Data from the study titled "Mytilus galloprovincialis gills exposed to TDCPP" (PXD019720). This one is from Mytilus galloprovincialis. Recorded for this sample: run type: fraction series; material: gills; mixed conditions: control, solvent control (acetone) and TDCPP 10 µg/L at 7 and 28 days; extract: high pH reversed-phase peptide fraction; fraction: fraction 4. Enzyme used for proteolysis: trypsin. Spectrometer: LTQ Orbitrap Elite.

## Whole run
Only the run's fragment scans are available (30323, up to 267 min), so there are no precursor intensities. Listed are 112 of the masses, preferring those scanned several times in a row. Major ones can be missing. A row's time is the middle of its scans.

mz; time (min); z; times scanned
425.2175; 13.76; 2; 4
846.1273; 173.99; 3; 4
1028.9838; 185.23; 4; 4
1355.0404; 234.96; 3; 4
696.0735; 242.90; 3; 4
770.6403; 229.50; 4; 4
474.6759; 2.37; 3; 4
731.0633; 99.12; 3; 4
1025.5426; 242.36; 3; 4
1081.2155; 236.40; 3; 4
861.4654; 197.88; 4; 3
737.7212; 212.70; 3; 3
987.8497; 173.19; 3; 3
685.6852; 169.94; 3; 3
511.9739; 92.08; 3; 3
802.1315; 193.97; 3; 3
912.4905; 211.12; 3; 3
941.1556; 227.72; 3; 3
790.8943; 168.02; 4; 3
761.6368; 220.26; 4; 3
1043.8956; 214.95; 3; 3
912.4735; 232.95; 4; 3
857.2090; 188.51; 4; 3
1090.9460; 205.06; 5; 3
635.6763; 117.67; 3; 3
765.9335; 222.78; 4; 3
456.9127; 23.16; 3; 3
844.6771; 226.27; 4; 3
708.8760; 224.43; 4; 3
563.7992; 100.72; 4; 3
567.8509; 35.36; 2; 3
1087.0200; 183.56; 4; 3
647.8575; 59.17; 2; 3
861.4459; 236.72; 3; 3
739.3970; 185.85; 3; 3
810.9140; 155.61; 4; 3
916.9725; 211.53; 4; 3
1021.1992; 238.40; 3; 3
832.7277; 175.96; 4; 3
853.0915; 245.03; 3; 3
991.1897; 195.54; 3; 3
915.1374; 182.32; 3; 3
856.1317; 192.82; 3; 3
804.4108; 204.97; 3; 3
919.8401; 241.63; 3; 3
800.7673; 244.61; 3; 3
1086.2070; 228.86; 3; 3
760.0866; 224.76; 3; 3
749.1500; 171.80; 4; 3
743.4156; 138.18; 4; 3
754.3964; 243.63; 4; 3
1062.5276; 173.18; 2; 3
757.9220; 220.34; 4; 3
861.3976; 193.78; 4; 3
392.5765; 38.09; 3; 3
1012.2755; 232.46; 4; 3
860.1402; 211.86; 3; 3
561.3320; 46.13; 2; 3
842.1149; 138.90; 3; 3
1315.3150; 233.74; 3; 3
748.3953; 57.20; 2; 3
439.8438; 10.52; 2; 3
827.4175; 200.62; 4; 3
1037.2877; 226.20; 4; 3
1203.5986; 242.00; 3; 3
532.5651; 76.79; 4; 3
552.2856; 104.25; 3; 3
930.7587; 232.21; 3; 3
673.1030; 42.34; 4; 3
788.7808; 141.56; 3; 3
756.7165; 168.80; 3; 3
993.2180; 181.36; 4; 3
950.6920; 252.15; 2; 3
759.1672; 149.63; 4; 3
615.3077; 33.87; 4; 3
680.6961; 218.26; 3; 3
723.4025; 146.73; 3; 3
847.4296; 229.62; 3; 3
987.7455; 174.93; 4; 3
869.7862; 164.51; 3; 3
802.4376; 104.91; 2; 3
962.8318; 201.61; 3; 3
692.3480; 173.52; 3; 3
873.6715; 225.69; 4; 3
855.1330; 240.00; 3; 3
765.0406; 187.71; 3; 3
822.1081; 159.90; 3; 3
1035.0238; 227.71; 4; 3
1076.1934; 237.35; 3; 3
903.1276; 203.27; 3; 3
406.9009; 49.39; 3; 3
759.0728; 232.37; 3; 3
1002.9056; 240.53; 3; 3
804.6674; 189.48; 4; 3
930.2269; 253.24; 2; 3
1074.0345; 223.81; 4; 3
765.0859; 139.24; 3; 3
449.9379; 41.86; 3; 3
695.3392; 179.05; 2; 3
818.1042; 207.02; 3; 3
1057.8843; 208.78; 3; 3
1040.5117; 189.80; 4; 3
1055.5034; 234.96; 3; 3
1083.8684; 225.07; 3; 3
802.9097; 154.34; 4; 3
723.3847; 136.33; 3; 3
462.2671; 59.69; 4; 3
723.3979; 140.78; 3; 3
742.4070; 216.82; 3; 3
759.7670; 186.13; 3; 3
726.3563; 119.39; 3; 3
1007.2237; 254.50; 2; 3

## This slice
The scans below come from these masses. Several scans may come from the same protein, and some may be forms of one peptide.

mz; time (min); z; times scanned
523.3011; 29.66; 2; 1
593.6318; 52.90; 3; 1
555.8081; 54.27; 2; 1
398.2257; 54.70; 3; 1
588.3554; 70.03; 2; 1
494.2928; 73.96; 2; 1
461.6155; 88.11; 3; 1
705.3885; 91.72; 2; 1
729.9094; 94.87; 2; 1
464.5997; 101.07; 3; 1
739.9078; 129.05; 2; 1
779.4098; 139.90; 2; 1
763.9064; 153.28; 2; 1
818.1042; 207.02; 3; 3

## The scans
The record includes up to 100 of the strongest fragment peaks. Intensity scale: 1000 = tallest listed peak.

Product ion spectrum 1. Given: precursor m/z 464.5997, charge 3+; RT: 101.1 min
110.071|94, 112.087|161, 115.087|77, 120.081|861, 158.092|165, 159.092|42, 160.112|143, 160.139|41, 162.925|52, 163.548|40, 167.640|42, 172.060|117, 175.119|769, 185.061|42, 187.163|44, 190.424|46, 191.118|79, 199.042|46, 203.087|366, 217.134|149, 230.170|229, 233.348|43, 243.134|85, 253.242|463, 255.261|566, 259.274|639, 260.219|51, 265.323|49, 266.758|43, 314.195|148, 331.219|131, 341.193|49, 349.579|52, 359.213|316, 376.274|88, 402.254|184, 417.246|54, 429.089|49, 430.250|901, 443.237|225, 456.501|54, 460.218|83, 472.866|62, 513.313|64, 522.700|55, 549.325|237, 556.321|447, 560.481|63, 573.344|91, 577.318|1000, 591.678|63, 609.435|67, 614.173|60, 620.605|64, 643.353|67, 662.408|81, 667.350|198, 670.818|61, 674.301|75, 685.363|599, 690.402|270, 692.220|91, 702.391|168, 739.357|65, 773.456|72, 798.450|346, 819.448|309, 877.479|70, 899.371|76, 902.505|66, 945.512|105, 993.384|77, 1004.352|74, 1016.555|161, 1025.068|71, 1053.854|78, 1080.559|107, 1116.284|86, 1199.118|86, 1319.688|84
Leading candidate: [+229.1629]-EAFLELERR
Probability: 99%
Alternatives: -
Fragment ions: [(112.087, "imm(R-NH3)"), (120.081, "imm(F)"), (158.092, "y1-NH3"), (175.119, "y1"), (230.170, "intact tag"), (243.134, "internal LE"), (314.195, "y2-NH3"), (331.219, "y2"), (359.213, "b1"), (402.254, "a2"), (430.250, "b2"), (443.237, "y3-NH3"), (549.325, "a3"), (556.321, "y4-NH3"), (573.344, "y4"), (577.318, "b3"), (662.408, "a4"), (685.363, "y5-NH3"), (690.402, "b4"), (702.391, "y5"), (798.450, "y6-NH3"), (819.448, "b5"), (945.512, "y7-NH3"), (1016.555, "y8-NH3")]

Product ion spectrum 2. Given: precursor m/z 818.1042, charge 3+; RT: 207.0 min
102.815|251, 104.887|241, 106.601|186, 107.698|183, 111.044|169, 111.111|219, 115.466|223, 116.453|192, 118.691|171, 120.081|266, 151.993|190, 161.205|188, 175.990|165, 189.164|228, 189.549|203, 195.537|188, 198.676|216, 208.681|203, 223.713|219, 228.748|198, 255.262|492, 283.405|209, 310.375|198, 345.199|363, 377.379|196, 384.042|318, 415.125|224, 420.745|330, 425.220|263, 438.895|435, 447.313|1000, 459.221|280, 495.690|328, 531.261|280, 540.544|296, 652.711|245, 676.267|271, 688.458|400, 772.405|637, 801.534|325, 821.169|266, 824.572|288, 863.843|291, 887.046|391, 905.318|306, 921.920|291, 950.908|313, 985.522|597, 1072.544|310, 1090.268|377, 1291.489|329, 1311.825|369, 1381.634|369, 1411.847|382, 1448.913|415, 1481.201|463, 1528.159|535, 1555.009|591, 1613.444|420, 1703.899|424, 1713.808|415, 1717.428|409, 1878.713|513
Leading candidate: [+229.1629]-N[+0.9840]GELQAAASSFEESLQIAK[+229.1629]
Probability: 85%
Alternatives: -
Fragment ions: [(120.081, "imm(F)"), (345.199, "b1"), (447.313, "y2"), (531.261, "b3"), (688.458, "y4"), (772.405, "b5"), (801.534, "y5"), (985.522, "b8"), (1072.544, "b9")]

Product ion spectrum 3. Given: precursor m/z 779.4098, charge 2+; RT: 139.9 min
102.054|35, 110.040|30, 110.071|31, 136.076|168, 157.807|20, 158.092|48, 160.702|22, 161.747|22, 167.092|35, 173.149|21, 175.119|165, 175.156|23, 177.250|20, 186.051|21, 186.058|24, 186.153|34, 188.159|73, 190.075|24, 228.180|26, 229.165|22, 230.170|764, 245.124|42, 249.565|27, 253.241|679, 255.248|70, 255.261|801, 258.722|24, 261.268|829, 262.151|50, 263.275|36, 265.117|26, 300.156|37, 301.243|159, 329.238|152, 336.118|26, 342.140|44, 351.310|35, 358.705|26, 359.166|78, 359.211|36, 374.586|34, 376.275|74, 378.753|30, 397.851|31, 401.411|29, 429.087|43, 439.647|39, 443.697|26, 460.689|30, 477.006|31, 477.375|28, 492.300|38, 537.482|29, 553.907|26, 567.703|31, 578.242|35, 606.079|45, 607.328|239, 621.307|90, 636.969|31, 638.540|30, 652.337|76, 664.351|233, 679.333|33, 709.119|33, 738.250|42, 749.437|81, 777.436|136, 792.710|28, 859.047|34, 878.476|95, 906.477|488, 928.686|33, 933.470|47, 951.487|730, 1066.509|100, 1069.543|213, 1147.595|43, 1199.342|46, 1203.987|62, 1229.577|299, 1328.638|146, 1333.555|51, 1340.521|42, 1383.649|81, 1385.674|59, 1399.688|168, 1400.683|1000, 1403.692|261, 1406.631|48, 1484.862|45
Leading candidate: [+229.1629]-VYDGLEYLNSR
Probability: 99%
Alternatives: -
Fragment ions: [(102.054, "imm(E)"), (136.076, "imm(Y)"), (158.092, "y1-NH3"), (175.119, "y1"), (230.170, "intact tag"), (245.124, "y2-NH3"), (262.151, "y2"), (300.156, "internal GLE"), (301.243, "a1"), (329.238, "b1"), (336.118, "internal YDG"), (359.166, "y3-NH3"), (492.300, "b2"), (607.328, "b3"), (652.337, "y5"), (664.351, "b4"), (749.437, "a5"), (777.436, "b5"), (878.476, "a6"), (906.477, "b6"), (933.470, "y8-H2O"), (951.487, "y8"), (1066.509, "y9"), (1069.543, "b7"), (1229.577, "y10")]

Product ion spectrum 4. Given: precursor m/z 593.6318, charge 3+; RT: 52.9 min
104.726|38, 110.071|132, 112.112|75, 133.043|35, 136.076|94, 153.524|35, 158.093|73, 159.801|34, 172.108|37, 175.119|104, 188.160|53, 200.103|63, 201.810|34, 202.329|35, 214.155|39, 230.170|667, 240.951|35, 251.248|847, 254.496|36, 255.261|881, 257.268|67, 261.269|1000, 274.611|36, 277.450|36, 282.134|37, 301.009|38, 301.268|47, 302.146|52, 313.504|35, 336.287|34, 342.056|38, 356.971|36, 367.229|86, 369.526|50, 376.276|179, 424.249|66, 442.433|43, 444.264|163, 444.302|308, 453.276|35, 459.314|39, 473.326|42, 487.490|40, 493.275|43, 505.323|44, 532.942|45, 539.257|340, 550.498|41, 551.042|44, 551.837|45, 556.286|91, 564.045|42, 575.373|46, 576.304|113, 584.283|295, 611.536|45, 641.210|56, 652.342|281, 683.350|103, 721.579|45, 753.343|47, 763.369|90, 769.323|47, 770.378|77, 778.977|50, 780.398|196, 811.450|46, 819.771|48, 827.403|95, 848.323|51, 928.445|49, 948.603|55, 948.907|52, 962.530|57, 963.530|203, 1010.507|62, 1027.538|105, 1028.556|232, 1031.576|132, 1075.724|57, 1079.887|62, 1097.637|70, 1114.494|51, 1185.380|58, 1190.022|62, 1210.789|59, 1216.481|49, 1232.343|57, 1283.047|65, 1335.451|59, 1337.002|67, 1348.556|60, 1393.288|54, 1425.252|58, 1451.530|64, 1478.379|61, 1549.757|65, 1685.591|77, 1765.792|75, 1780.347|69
Leading candidate: [+229.1629]-HGC[+57.0215]VSGTAQLGYSGR
Probability: 99%
Alternatives: -
Fragment ions: [(110.071, "imm(H)"), (133.043, "imm(C(cam))"), (136.076, "imm(Y)"), (158.093, "y1-NH3"), (175.119, "y1"), (230.170, "intact tag"), (302.146, "y3-NH3"), (367.229, "b1"), (424.249, "b2"), (539.257, "y5"), (556.286, "a3"), (584.283, "b3"), (652.342, "y6"), (683.350, "b4"), (763.369, "y7-NH3"), (770.378, "b5"), (780.398, "y7"), (827.403, "b6"), (928.445, "b7")]

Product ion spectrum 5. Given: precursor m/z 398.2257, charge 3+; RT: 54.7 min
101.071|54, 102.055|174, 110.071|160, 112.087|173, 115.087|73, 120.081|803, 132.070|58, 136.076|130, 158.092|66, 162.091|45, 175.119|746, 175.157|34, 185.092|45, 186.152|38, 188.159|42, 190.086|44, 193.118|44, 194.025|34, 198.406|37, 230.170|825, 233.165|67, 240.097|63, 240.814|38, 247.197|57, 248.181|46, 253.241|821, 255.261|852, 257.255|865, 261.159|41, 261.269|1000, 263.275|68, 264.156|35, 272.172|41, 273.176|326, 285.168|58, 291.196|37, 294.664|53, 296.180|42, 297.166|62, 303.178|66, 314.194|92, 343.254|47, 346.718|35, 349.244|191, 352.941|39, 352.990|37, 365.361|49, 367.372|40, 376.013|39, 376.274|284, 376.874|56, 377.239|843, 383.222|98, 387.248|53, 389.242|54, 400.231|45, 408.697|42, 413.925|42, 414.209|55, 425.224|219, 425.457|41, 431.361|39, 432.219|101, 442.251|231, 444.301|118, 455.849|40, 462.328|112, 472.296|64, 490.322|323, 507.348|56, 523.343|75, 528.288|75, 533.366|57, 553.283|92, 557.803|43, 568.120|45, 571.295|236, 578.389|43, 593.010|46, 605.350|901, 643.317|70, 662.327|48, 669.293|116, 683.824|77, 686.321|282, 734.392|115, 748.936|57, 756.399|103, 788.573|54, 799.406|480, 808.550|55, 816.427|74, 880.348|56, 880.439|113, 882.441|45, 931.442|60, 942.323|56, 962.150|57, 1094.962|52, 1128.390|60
Leading candidate: [+229.1629]-FLDEQRR
Probability: 90%
Alternatives: -
Fragment ions: [(101.071, "imm(Q)"), (102.055, "imm(E)"), (112.087, "imm(R-NH3)"), (120.081, "imm(F)"), (158.092, "y1-NH3"), (175.119, "y1"), (230.170, "intact tag"), (294.664, "y4++"), (314.194, "y2-NH3"), (349.244, "a1"), (377.239, "b1"), (414.209, "internal EQR"), (442.251, "y3-NH3"), (462.328, "a2"), (490.322, "b2"), (571.295, "y4-NH3"), (605.350, "b3"), (686.321, "y5-NH3"), (734.392, "b4"), (799.406, "y6-NH3"), (816.427, "y6")]

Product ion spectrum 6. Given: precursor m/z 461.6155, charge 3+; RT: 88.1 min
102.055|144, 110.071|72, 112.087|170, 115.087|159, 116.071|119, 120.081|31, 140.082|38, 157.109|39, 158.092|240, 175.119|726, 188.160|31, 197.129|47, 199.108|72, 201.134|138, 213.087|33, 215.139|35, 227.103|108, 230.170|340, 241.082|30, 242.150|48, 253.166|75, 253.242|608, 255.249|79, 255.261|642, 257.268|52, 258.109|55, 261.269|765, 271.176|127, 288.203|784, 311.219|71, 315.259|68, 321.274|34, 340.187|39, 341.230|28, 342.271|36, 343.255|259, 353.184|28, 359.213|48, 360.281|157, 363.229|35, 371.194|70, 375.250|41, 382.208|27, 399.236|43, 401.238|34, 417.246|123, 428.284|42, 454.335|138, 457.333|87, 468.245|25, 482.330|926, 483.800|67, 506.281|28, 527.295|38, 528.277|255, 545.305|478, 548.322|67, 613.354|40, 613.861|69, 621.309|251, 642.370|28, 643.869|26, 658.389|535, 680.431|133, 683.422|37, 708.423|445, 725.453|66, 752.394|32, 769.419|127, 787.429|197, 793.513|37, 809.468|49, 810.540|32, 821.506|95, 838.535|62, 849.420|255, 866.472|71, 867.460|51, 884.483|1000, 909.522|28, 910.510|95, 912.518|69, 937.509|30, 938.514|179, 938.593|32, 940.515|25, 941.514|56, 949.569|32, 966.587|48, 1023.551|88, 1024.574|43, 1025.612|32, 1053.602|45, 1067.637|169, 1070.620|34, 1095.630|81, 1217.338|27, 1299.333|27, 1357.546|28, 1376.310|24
Leading candidate: [+229.1629]-LRPELQELR
Probability: 99%
Alternatives: -
Fragment ions: [(102.055, "imm(E)"), (112.087, "imm(R-NH3)"), (157.109, "y1-H2O"), (158.092, "y1-NH3"), (175.119, "y1"), (199.108, "internal PE-CO"), (227.103, "internal PE"), (230.170, "intact tag"), (242.150, "internal LQ"), (258.109, "internal QE"), (271.176, "y2-NH3"), (288.203, "y2"), (315.259, "a1"), (340.187, "internal PEL"), (343.255, "b1"), (353.184, "internal ELQ-H2O"), (363.229, "b4++"), (371.194, "internal ELQ"), (399.236, "y3-H2O"), (417.246, "y3"), (468.245, "internal PELQ"), (482.330, "b2-NH3"), (483.800, "b6++"), (527.295, "y4-H2O"), (528.277, "y4-NH3"), (545.305, "y4"), (548.322, "b7++"), (658.389, "y5"), (708.423, "b4-NH3"), (725.453, "b4"), (769.419, "y6-H2O"), (787.429, "y6"), (810.540, "a5"), (821.506, "b5-NH3"), (838.535, "b5"), (866.472, "y7-H2O"), (867.460, "y7-NH3"), (884.483, "y7"), (938.593, "a6"), (949.569, "b6-NH3"), (966.587, "b6"), (1023.551, "y8-NH3"), (1067.637, "a7"), (1095.630, "b7")]

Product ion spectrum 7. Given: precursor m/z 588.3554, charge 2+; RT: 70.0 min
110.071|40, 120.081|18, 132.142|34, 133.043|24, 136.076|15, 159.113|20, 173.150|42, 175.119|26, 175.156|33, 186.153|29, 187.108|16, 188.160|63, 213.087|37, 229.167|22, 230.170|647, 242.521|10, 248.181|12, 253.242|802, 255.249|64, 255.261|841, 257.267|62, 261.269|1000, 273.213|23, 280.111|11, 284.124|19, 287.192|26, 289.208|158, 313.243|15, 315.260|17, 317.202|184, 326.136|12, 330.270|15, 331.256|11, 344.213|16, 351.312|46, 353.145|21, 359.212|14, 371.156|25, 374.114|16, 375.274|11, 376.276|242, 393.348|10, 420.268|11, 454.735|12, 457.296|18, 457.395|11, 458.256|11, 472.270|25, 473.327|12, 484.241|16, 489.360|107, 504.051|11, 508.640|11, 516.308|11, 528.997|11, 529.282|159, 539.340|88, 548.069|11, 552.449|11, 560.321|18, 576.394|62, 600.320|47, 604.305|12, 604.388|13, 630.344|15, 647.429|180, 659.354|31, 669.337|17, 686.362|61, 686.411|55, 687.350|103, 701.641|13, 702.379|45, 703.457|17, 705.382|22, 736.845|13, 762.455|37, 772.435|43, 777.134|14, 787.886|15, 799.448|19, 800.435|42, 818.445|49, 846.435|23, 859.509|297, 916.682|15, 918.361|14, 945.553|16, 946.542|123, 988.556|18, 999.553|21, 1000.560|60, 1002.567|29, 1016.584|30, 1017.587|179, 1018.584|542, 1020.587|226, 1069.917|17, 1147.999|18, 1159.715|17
Leading candidate: [+229.1629]-SPDASLK[+229.1629]
Probability: 99%
Alternatives: -
Fragment ions: [(230.170, "intact tag"), (284.124, "internal PDA"), (289.208, "a1"), (317.202, "b1"), (371.156, "internal PDAS"), (376.276, "y1"), (484.241, "internal PDASL"), (489.360, "y2"), (529.282, "b3"), (576.394, "y3"), (600.320, "b4"), (647.429, "y4"), (659.354, "a5"), (669.337, "b5-H2O"), (687.350, "b5"), (762.455, "y5"), (772.435, "a6"), (800.435, "b6"), (859.509, "y6")]

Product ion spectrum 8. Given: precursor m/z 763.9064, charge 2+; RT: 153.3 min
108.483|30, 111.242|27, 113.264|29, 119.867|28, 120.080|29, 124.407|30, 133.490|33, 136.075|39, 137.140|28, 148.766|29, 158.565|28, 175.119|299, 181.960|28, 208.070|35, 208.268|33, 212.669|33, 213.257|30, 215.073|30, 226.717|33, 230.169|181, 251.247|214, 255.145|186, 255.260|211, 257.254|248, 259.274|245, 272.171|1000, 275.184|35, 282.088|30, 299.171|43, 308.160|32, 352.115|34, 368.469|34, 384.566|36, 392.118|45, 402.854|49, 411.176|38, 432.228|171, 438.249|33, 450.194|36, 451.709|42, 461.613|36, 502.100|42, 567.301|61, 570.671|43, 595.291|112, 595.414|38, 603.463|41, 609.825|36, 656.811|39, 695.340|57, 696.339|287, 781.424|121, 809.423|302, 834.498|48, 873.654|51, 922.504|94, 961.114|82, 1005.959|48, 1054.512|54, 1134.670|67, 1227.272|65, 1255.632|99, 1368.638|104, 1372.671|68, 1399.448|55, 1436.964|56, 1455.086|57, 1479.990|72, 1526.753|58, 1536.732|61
Leading candidate: [+229.1629]-SDYTLIAFDPR
Probability: 99%
Alternatives: -
Fragment ions: [(120.080, "imm(F)"), (136.075, "imm(Y)"), (175.119, "y1"), (230.169, "intact tag"), (255.145, "y2-NH3"), (272.171, "y2"), (432.228, "b2"), (567.301, "a3"), (595.291, "b3"), (696.339, "b4"), (781.424, "a5"), (809.423, "b5"), (922.504, "b6"), (1255.632, "b9")]

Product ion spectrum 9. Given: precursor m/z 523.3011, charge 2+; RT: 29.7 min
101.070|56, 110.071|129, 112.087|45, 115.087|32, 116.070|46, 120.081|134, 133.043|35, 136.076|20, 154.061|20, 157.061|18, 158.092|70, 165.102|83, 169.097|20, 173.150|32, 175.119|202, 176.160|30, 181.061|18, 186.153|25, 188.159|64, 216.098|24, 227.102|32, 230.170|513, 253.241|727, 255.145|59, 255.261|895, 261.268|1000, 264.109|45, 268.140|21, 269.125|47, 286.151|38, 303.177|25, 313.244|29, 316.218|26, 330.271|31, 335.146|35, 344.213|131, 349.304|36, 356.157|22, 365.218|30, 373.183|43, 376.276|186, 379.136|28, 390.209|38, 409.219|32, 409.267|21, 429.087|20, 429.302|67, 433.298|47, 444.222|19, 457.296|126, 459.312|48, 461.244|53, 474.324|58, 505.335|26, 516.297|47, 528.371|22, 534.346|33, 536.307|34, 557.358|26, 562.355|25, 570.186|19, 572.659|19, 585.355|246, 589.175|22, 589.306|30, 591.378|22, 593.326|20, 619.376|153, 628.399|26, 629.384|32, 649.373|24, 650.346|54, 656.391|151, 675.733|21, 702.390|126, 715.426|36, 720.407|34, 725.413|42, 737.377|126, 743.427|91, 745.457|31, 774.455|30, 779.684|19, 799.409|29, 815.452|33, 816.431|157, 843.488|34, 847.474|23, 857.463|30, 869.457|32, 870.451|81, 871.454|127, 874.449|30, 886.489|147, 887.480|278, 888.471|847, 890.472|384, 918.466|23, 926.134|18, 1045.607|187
Leading candidate: [+229.1629]-NLQASQR
Probability: 90%
Alternatives: -
Fragment ions: [(101.070, "imm(Q)"), (112.087, "imm(R-NH3)"), (158.092, "y1-NH3"), (175.119, "y1"), (230.170, "intact tag"), (286.151, "y2-NH3"), (303.177, "y2"), (316.218, "a1"), (344.213, "b1"), (373.183, "y3-NH3"), (390.209, "y3"), (429.302, "a2"), (444.222, "y4-NH3"), (457.296, "b2"), (461.244, "y4"), (557.358, "a3"), (585.355, "b3"), (589.306, "y5"), (628.399, "a4"), (656.391, "b4"), (702.390, "y6"), (715.426, "a5"), (725.413, "b5-H2O"), (743.427, "b5")]

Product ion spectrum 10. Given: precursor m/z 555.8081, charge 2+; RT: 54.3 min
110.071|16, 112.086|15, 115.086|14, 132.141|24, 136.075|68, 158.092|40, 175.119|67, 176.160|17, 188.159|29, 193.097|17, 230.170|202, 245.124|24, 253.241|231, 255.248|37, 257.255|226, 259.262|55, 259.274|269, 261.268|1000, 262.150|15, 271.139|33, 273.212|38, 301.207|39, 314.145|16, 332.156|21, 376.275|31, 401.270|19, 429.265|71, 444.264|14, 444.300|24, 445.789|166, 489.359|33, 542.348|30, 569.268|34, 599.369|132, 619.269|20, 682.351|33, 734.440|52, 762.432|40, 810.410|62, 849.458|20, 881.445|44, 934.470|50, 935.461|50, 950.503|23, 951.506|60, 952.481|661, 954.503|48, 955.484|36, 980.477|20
Leading candidate: [+229.1629]-AQLGYSSR
Probability: 99%
Alternatives: -
Fragment ions: [(112.086, "imm(R-NH3)"), (136.075, "imm(Y)"), (158.092, "y1-NH3"), (175.119, "y1"), (230.170, "intact tag"), (245.124, "y2-NH3"), (262.150, "y2"), (273.212, "a1"), (301.207, "b1"), (332.156, "y3-NH3"), (401.270, "a2"), (429.265, "b2"), (542.348, "b3"), (569.268, "y5"), (599.369, "b4"), (682.351, "y6"), (734.440, "a5"), (762.432, "b5"), (810.410, "y7"), (849.458, "b6")]

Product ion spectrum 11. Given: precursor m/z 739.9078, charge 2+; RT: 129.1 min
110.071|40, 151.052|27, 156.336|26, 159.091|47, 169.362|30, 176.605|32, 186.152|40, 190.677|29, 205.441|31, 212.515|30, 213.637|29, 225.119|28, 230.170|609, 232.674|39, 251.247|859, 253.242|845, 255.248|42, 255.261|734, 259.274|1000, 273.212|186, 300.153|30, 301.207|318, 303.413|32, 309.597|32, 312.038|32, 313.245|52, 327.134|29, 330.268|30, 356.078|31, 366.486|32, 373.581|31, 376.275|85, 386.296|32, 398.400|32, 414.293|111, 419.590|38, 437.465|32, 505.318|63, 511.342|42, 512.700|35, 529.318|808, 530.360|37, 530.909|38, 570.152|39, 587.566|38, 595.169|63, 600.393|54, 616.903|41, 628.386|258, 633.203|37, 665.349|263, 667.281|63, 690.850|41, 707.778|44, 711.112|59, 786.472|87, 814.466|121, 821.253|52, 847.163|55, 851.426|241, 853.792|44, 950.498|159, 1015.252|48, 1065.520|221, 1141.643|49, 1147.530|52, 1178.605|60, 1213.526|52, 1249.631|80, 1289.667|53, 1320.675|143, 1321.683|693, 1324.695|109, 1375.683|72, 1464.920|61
Leading candidate: [+229.1629]-AIDVWC[+57.0215]EK[+229.1629]
Probability: 99%
Alternatives: -
Fragment ions: [(159.091, "imm(W)"), (230.170, "intact tag"), (273.212, "a1"), (301.207, "b1"), (376.275, "y1"), (386.296, "a2"), (414.293, "b2"), (505.318, "y2"), (529.318, "b3"), (600.393, "a4"), (628.386, "b4"), (665.349, "y3"), (786.472, "a5"), (814.466, "b5"), (851.426, "y4"), (950.498, "y5"), (1065.520, "y6"), (1178.605, "y7")]

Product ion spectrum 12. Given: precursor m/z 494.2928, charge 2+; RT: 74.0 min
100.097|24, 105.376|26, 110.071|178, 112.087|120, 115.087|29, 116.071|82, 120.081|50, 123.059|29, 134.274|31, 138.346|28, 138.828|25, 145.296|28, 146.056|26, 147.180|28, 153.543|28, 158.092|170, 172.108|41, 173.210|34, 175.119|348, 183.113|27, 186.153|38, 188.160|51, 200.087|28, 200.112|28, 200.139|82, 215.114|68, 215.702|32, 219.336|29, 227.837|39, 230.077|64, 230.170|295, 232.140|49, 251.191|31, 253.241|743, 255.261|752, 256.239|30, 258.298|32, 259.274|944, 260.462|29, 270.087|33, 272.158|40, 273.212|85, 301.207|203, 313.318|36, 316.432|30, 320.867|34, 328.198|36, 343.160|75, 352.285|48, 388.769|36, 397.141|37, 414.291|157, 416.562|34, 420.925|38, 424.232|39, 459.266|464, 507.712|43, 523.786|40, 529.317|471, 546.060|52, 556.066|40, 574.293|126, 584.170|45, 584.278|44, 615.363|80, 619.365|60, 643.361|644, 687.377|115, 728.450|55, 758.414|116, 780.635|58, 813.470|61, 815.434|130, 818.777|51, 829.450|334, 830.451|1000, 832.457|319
Leading candidate: [+229.1629]-ALDNLGR
Probability: 95%
Alternatives: -
Fragment ions: [(112.087, "imm(R-NH3)"), (158.092, "y1-NH3"), (175.119, "y1"), (215.114, "y2-NH3"), (230.170, "intact tag"), (232.140, "y2"), (273.212, "a1"), (301.207, "b1"), (328.198, "y3-NH3"), (343.160, "internal LDN"), (414.291, "b2"), (459.266, "y4"), (529.317, "b3"), (574.293, "y5"), (615.363, "a4"), (643.361, "b4"), (687.377, "y6"), (813.470, "b6")]

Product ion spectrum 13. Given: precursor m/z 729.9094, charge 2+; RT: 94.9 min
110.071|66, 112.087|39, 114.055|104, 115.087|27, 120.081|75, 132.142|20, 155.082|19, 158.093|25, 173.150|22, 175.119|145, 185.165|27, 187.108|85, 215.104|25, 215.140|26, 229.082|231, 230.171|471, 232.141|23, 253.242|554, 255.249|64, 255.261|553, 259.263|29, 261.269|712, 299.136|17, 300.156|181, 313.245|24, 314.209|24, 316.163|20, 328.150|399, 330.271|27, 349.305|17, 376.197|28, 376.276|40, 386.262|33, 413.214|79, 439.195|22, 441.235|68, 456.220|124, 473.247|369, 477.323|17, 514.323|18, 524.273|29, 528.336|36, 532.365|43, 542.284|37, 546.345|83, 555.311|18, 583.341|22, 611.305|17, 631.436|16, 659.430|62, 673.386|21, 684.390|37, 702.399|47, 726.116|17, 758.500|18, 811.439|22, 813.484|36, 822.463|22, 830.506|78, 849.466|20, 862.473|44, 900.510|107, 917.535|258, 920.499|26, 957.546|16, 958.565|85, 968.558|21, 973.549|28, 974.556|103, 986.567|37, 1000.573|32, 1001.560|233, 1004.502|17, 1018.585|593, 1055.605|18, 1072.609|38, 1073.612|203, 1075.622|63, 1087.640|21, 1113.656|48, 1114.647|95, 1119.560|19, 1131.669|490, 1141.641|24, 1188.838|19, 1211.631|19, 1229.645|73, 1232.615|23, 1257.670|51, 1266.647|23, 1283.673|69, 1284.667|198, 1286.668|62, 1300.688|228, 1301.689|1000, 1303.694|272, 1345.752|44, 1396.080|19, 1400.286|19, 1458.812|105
Leading candidate: [+42.0106]-ADVLTSK[+229.1629]PGSGR
Probability: 99%
Alternatives: -
Fragment ions: [(112.087, "imm(R-NH3)"), (114.055, "b1"), (158.093, "y1-NH3"), (175.119, "y1"), (229.082, "b2"), (230.171, "intact tag"), (232.141, "y2"), (299.136, "internal PGSG"), (300.156, "a3"), (314.209, "internal VLT"), (328.150, "b3"), (376.197, "y4"), (441.235, "b4"), (456.220, "y5-NH3"), (473.247, "y5"), (524.273, "b5-H2O"), (528.336, "internal TSK[+229.1629]-H2O"), (542.284, "b5"), (546.345, "internal TSK[+229.1629]"), (611.305, "b6-H2O"), (659.430, "internal LTSK[+229.1629]"), (673.386, "y11++"), (813.484, "y6-NH3"), (830.506, "y6"), (900.510, "y7-NH3"), (917.535, "y7"), (968.558, "b7-H2O"), (986.567, "b7"), (1000.573, "y8-H2O"), (1001.560, "y8-NH3"), (1018.585, "y8"), (1113.656, "y9-H2O"), (1114.647, "y9-NH3"), (1131.669, "y9"), (1345.752, "y11"), (1458.812, "precursor")]

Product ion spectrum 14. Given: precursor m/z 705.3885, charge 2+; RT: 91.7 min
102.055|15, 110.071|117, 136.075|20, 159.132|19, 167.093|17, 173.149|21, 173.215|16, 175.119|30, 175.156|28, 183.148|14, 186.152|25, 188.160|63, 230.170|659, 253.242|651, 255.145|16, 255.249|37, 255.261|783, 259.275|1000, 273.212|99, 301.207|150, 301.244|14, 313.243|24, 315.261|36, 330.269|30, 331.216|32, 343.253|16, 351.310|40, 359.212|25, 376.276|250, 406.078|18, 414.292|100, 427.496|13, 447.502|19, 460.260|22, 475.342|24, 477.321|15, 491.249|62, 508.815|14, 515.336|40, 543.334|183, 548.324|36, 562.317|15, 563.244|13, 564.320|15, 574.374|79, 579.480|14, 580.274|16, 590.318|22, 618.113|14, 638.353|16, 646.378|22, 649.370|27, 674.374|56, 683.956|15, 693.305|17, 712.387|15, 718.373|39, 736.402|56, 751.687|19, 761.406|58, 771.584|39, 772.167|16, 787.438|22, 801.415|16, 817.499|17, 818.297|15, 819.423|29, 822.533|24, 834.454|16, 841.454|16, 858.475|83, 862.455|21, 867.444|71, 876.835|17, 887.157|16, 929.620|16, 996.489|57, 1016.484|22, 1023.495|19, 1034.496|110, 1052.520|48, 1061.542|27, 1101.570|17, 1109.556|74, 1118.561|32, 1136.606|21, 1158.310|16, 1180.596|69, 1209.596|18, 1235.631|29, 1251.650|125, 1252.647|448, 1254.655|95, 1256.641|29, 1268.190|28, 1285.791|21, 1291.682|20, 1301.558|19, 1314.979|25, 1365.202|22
Leading candidate: [+229.1629]-ALEMSTGDK[+229.1629]
Probability: 99%
Alternatives: -
Fragment ions: [(102.055, "imm(E)"), (230.170, "intact tag"), (273.212, "a1"), (301.207, "b1"), (376.276, "y1"), (414.292, "b2"), (515.336, "a3"), (543.334, "b3"), (548.324, "y3"), (646.378, "a4"), (649.370, "y4"), (674.374, "b4"), (736.402, "y5"), (761.406, "b5"), (834.454, "a6"), (862.455, "b6"), (867.444, "y6"), (996.489, "y7"), (1016.484, "b8-H2O"), (1034.496, "b8")]

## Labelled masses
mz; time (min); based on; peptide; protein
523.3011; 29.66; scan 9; [+229.1629]-NLQASQR; Outer dynein arm-docking complex subunit 4 (A0A8B6DRX3)
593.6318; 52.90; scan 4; [+229.1629]-HGC[+57.0215]VSGTAQLGYSGR; a variant or close relative of H-type lectin domain-containing protein (A0A8B6FPI5)
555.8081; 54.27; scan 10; [+229.1629]-AQLGYSSR; H-type lectin domain-containing protein (A0A8B6FPI5)
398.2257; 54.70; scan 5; [+229.1629]-FLDEQRR; Valacyclovir hydrolase (A0A8B6FH65)
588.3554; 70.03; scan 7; [+229.1629]-SPDASLK[+229.1629]; Outer dynein arm-docking complex subunit 4 (A0A8B6DRX3)
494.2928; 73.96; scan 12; [+229.1629]-ALDNLGR; Outer dynein arm-docking complex subunit 4 (A0A8B6DRX3)
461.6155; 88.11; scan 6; [+229.1629]-LRPELQELR; Outer dynein arm-docking complex subunit 4 (A0A8B6DRX3)
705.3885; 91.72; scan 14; [+229.1629]-ALEMSTGDK[+229.1629]; Outer dynein arm-docking complex subunit 4 (A0A8B6DRX3)
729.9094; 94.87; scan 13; [+42.0106]-ADVLTSK[+229.1629]PGSGR; EF-hand domain-containing protein (A0A8B6G050)
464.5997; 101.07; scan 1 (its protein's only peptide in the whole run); [+229.1629]-EAFLELERR; NADH dehydrogenase [ubiquinone] 1 beta subcomplex subunit 11, mitochondrial (A0A8B6FWT9) (rests on one peptide)
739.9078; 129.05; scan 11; [+229.1629]-AIDVWC[+57.0215]EK[+229.1629]; Outer dynein arm-docking complex subunit 4 (A0A8B6DRX3)
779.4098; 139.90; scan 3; [+229.1629]-VYDGLEYLNSR; Outer dynein arm-docking complex subunit 4 (A0A8B6DRX3)
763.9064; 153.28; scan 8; [+229.1629]-SDYTLIAFDPR; Valacyclovir hydrolase (A0A8B6FH65)
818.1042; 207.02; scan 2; [+229.1629]-N[+0.9840]GELQAAASSFEESLQIAK[+229.1629]; Outer dynein arm-docking complex subunit 4 (A0A8B6DRX3)

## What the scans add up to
- Scans 2, 3, 6, 7, 9, 11, 12 and 14: 8 peptides of Outer dynein arm-docking complex subunit 4 (MGAL_10B020476, A0A8B6DRX3). These scans cover residues 45-53, 116-124, 252-262, 385-391, 402-409, 473-491, 555-561 and 564-570 of its 674 residues.
- Scans 4 and 10: 2 peptides of H-type lectin domain-containing protein (MGAL_10B084032, A0A8B6FPI5) or of its close relatives.
- Scans 5 and 8: 2 peptides of Valacyclovir hydrolase (MGAL_10B057129, A0A8B6FH65). These scans cover residues 73-79 and 130-140 of its 336 residues.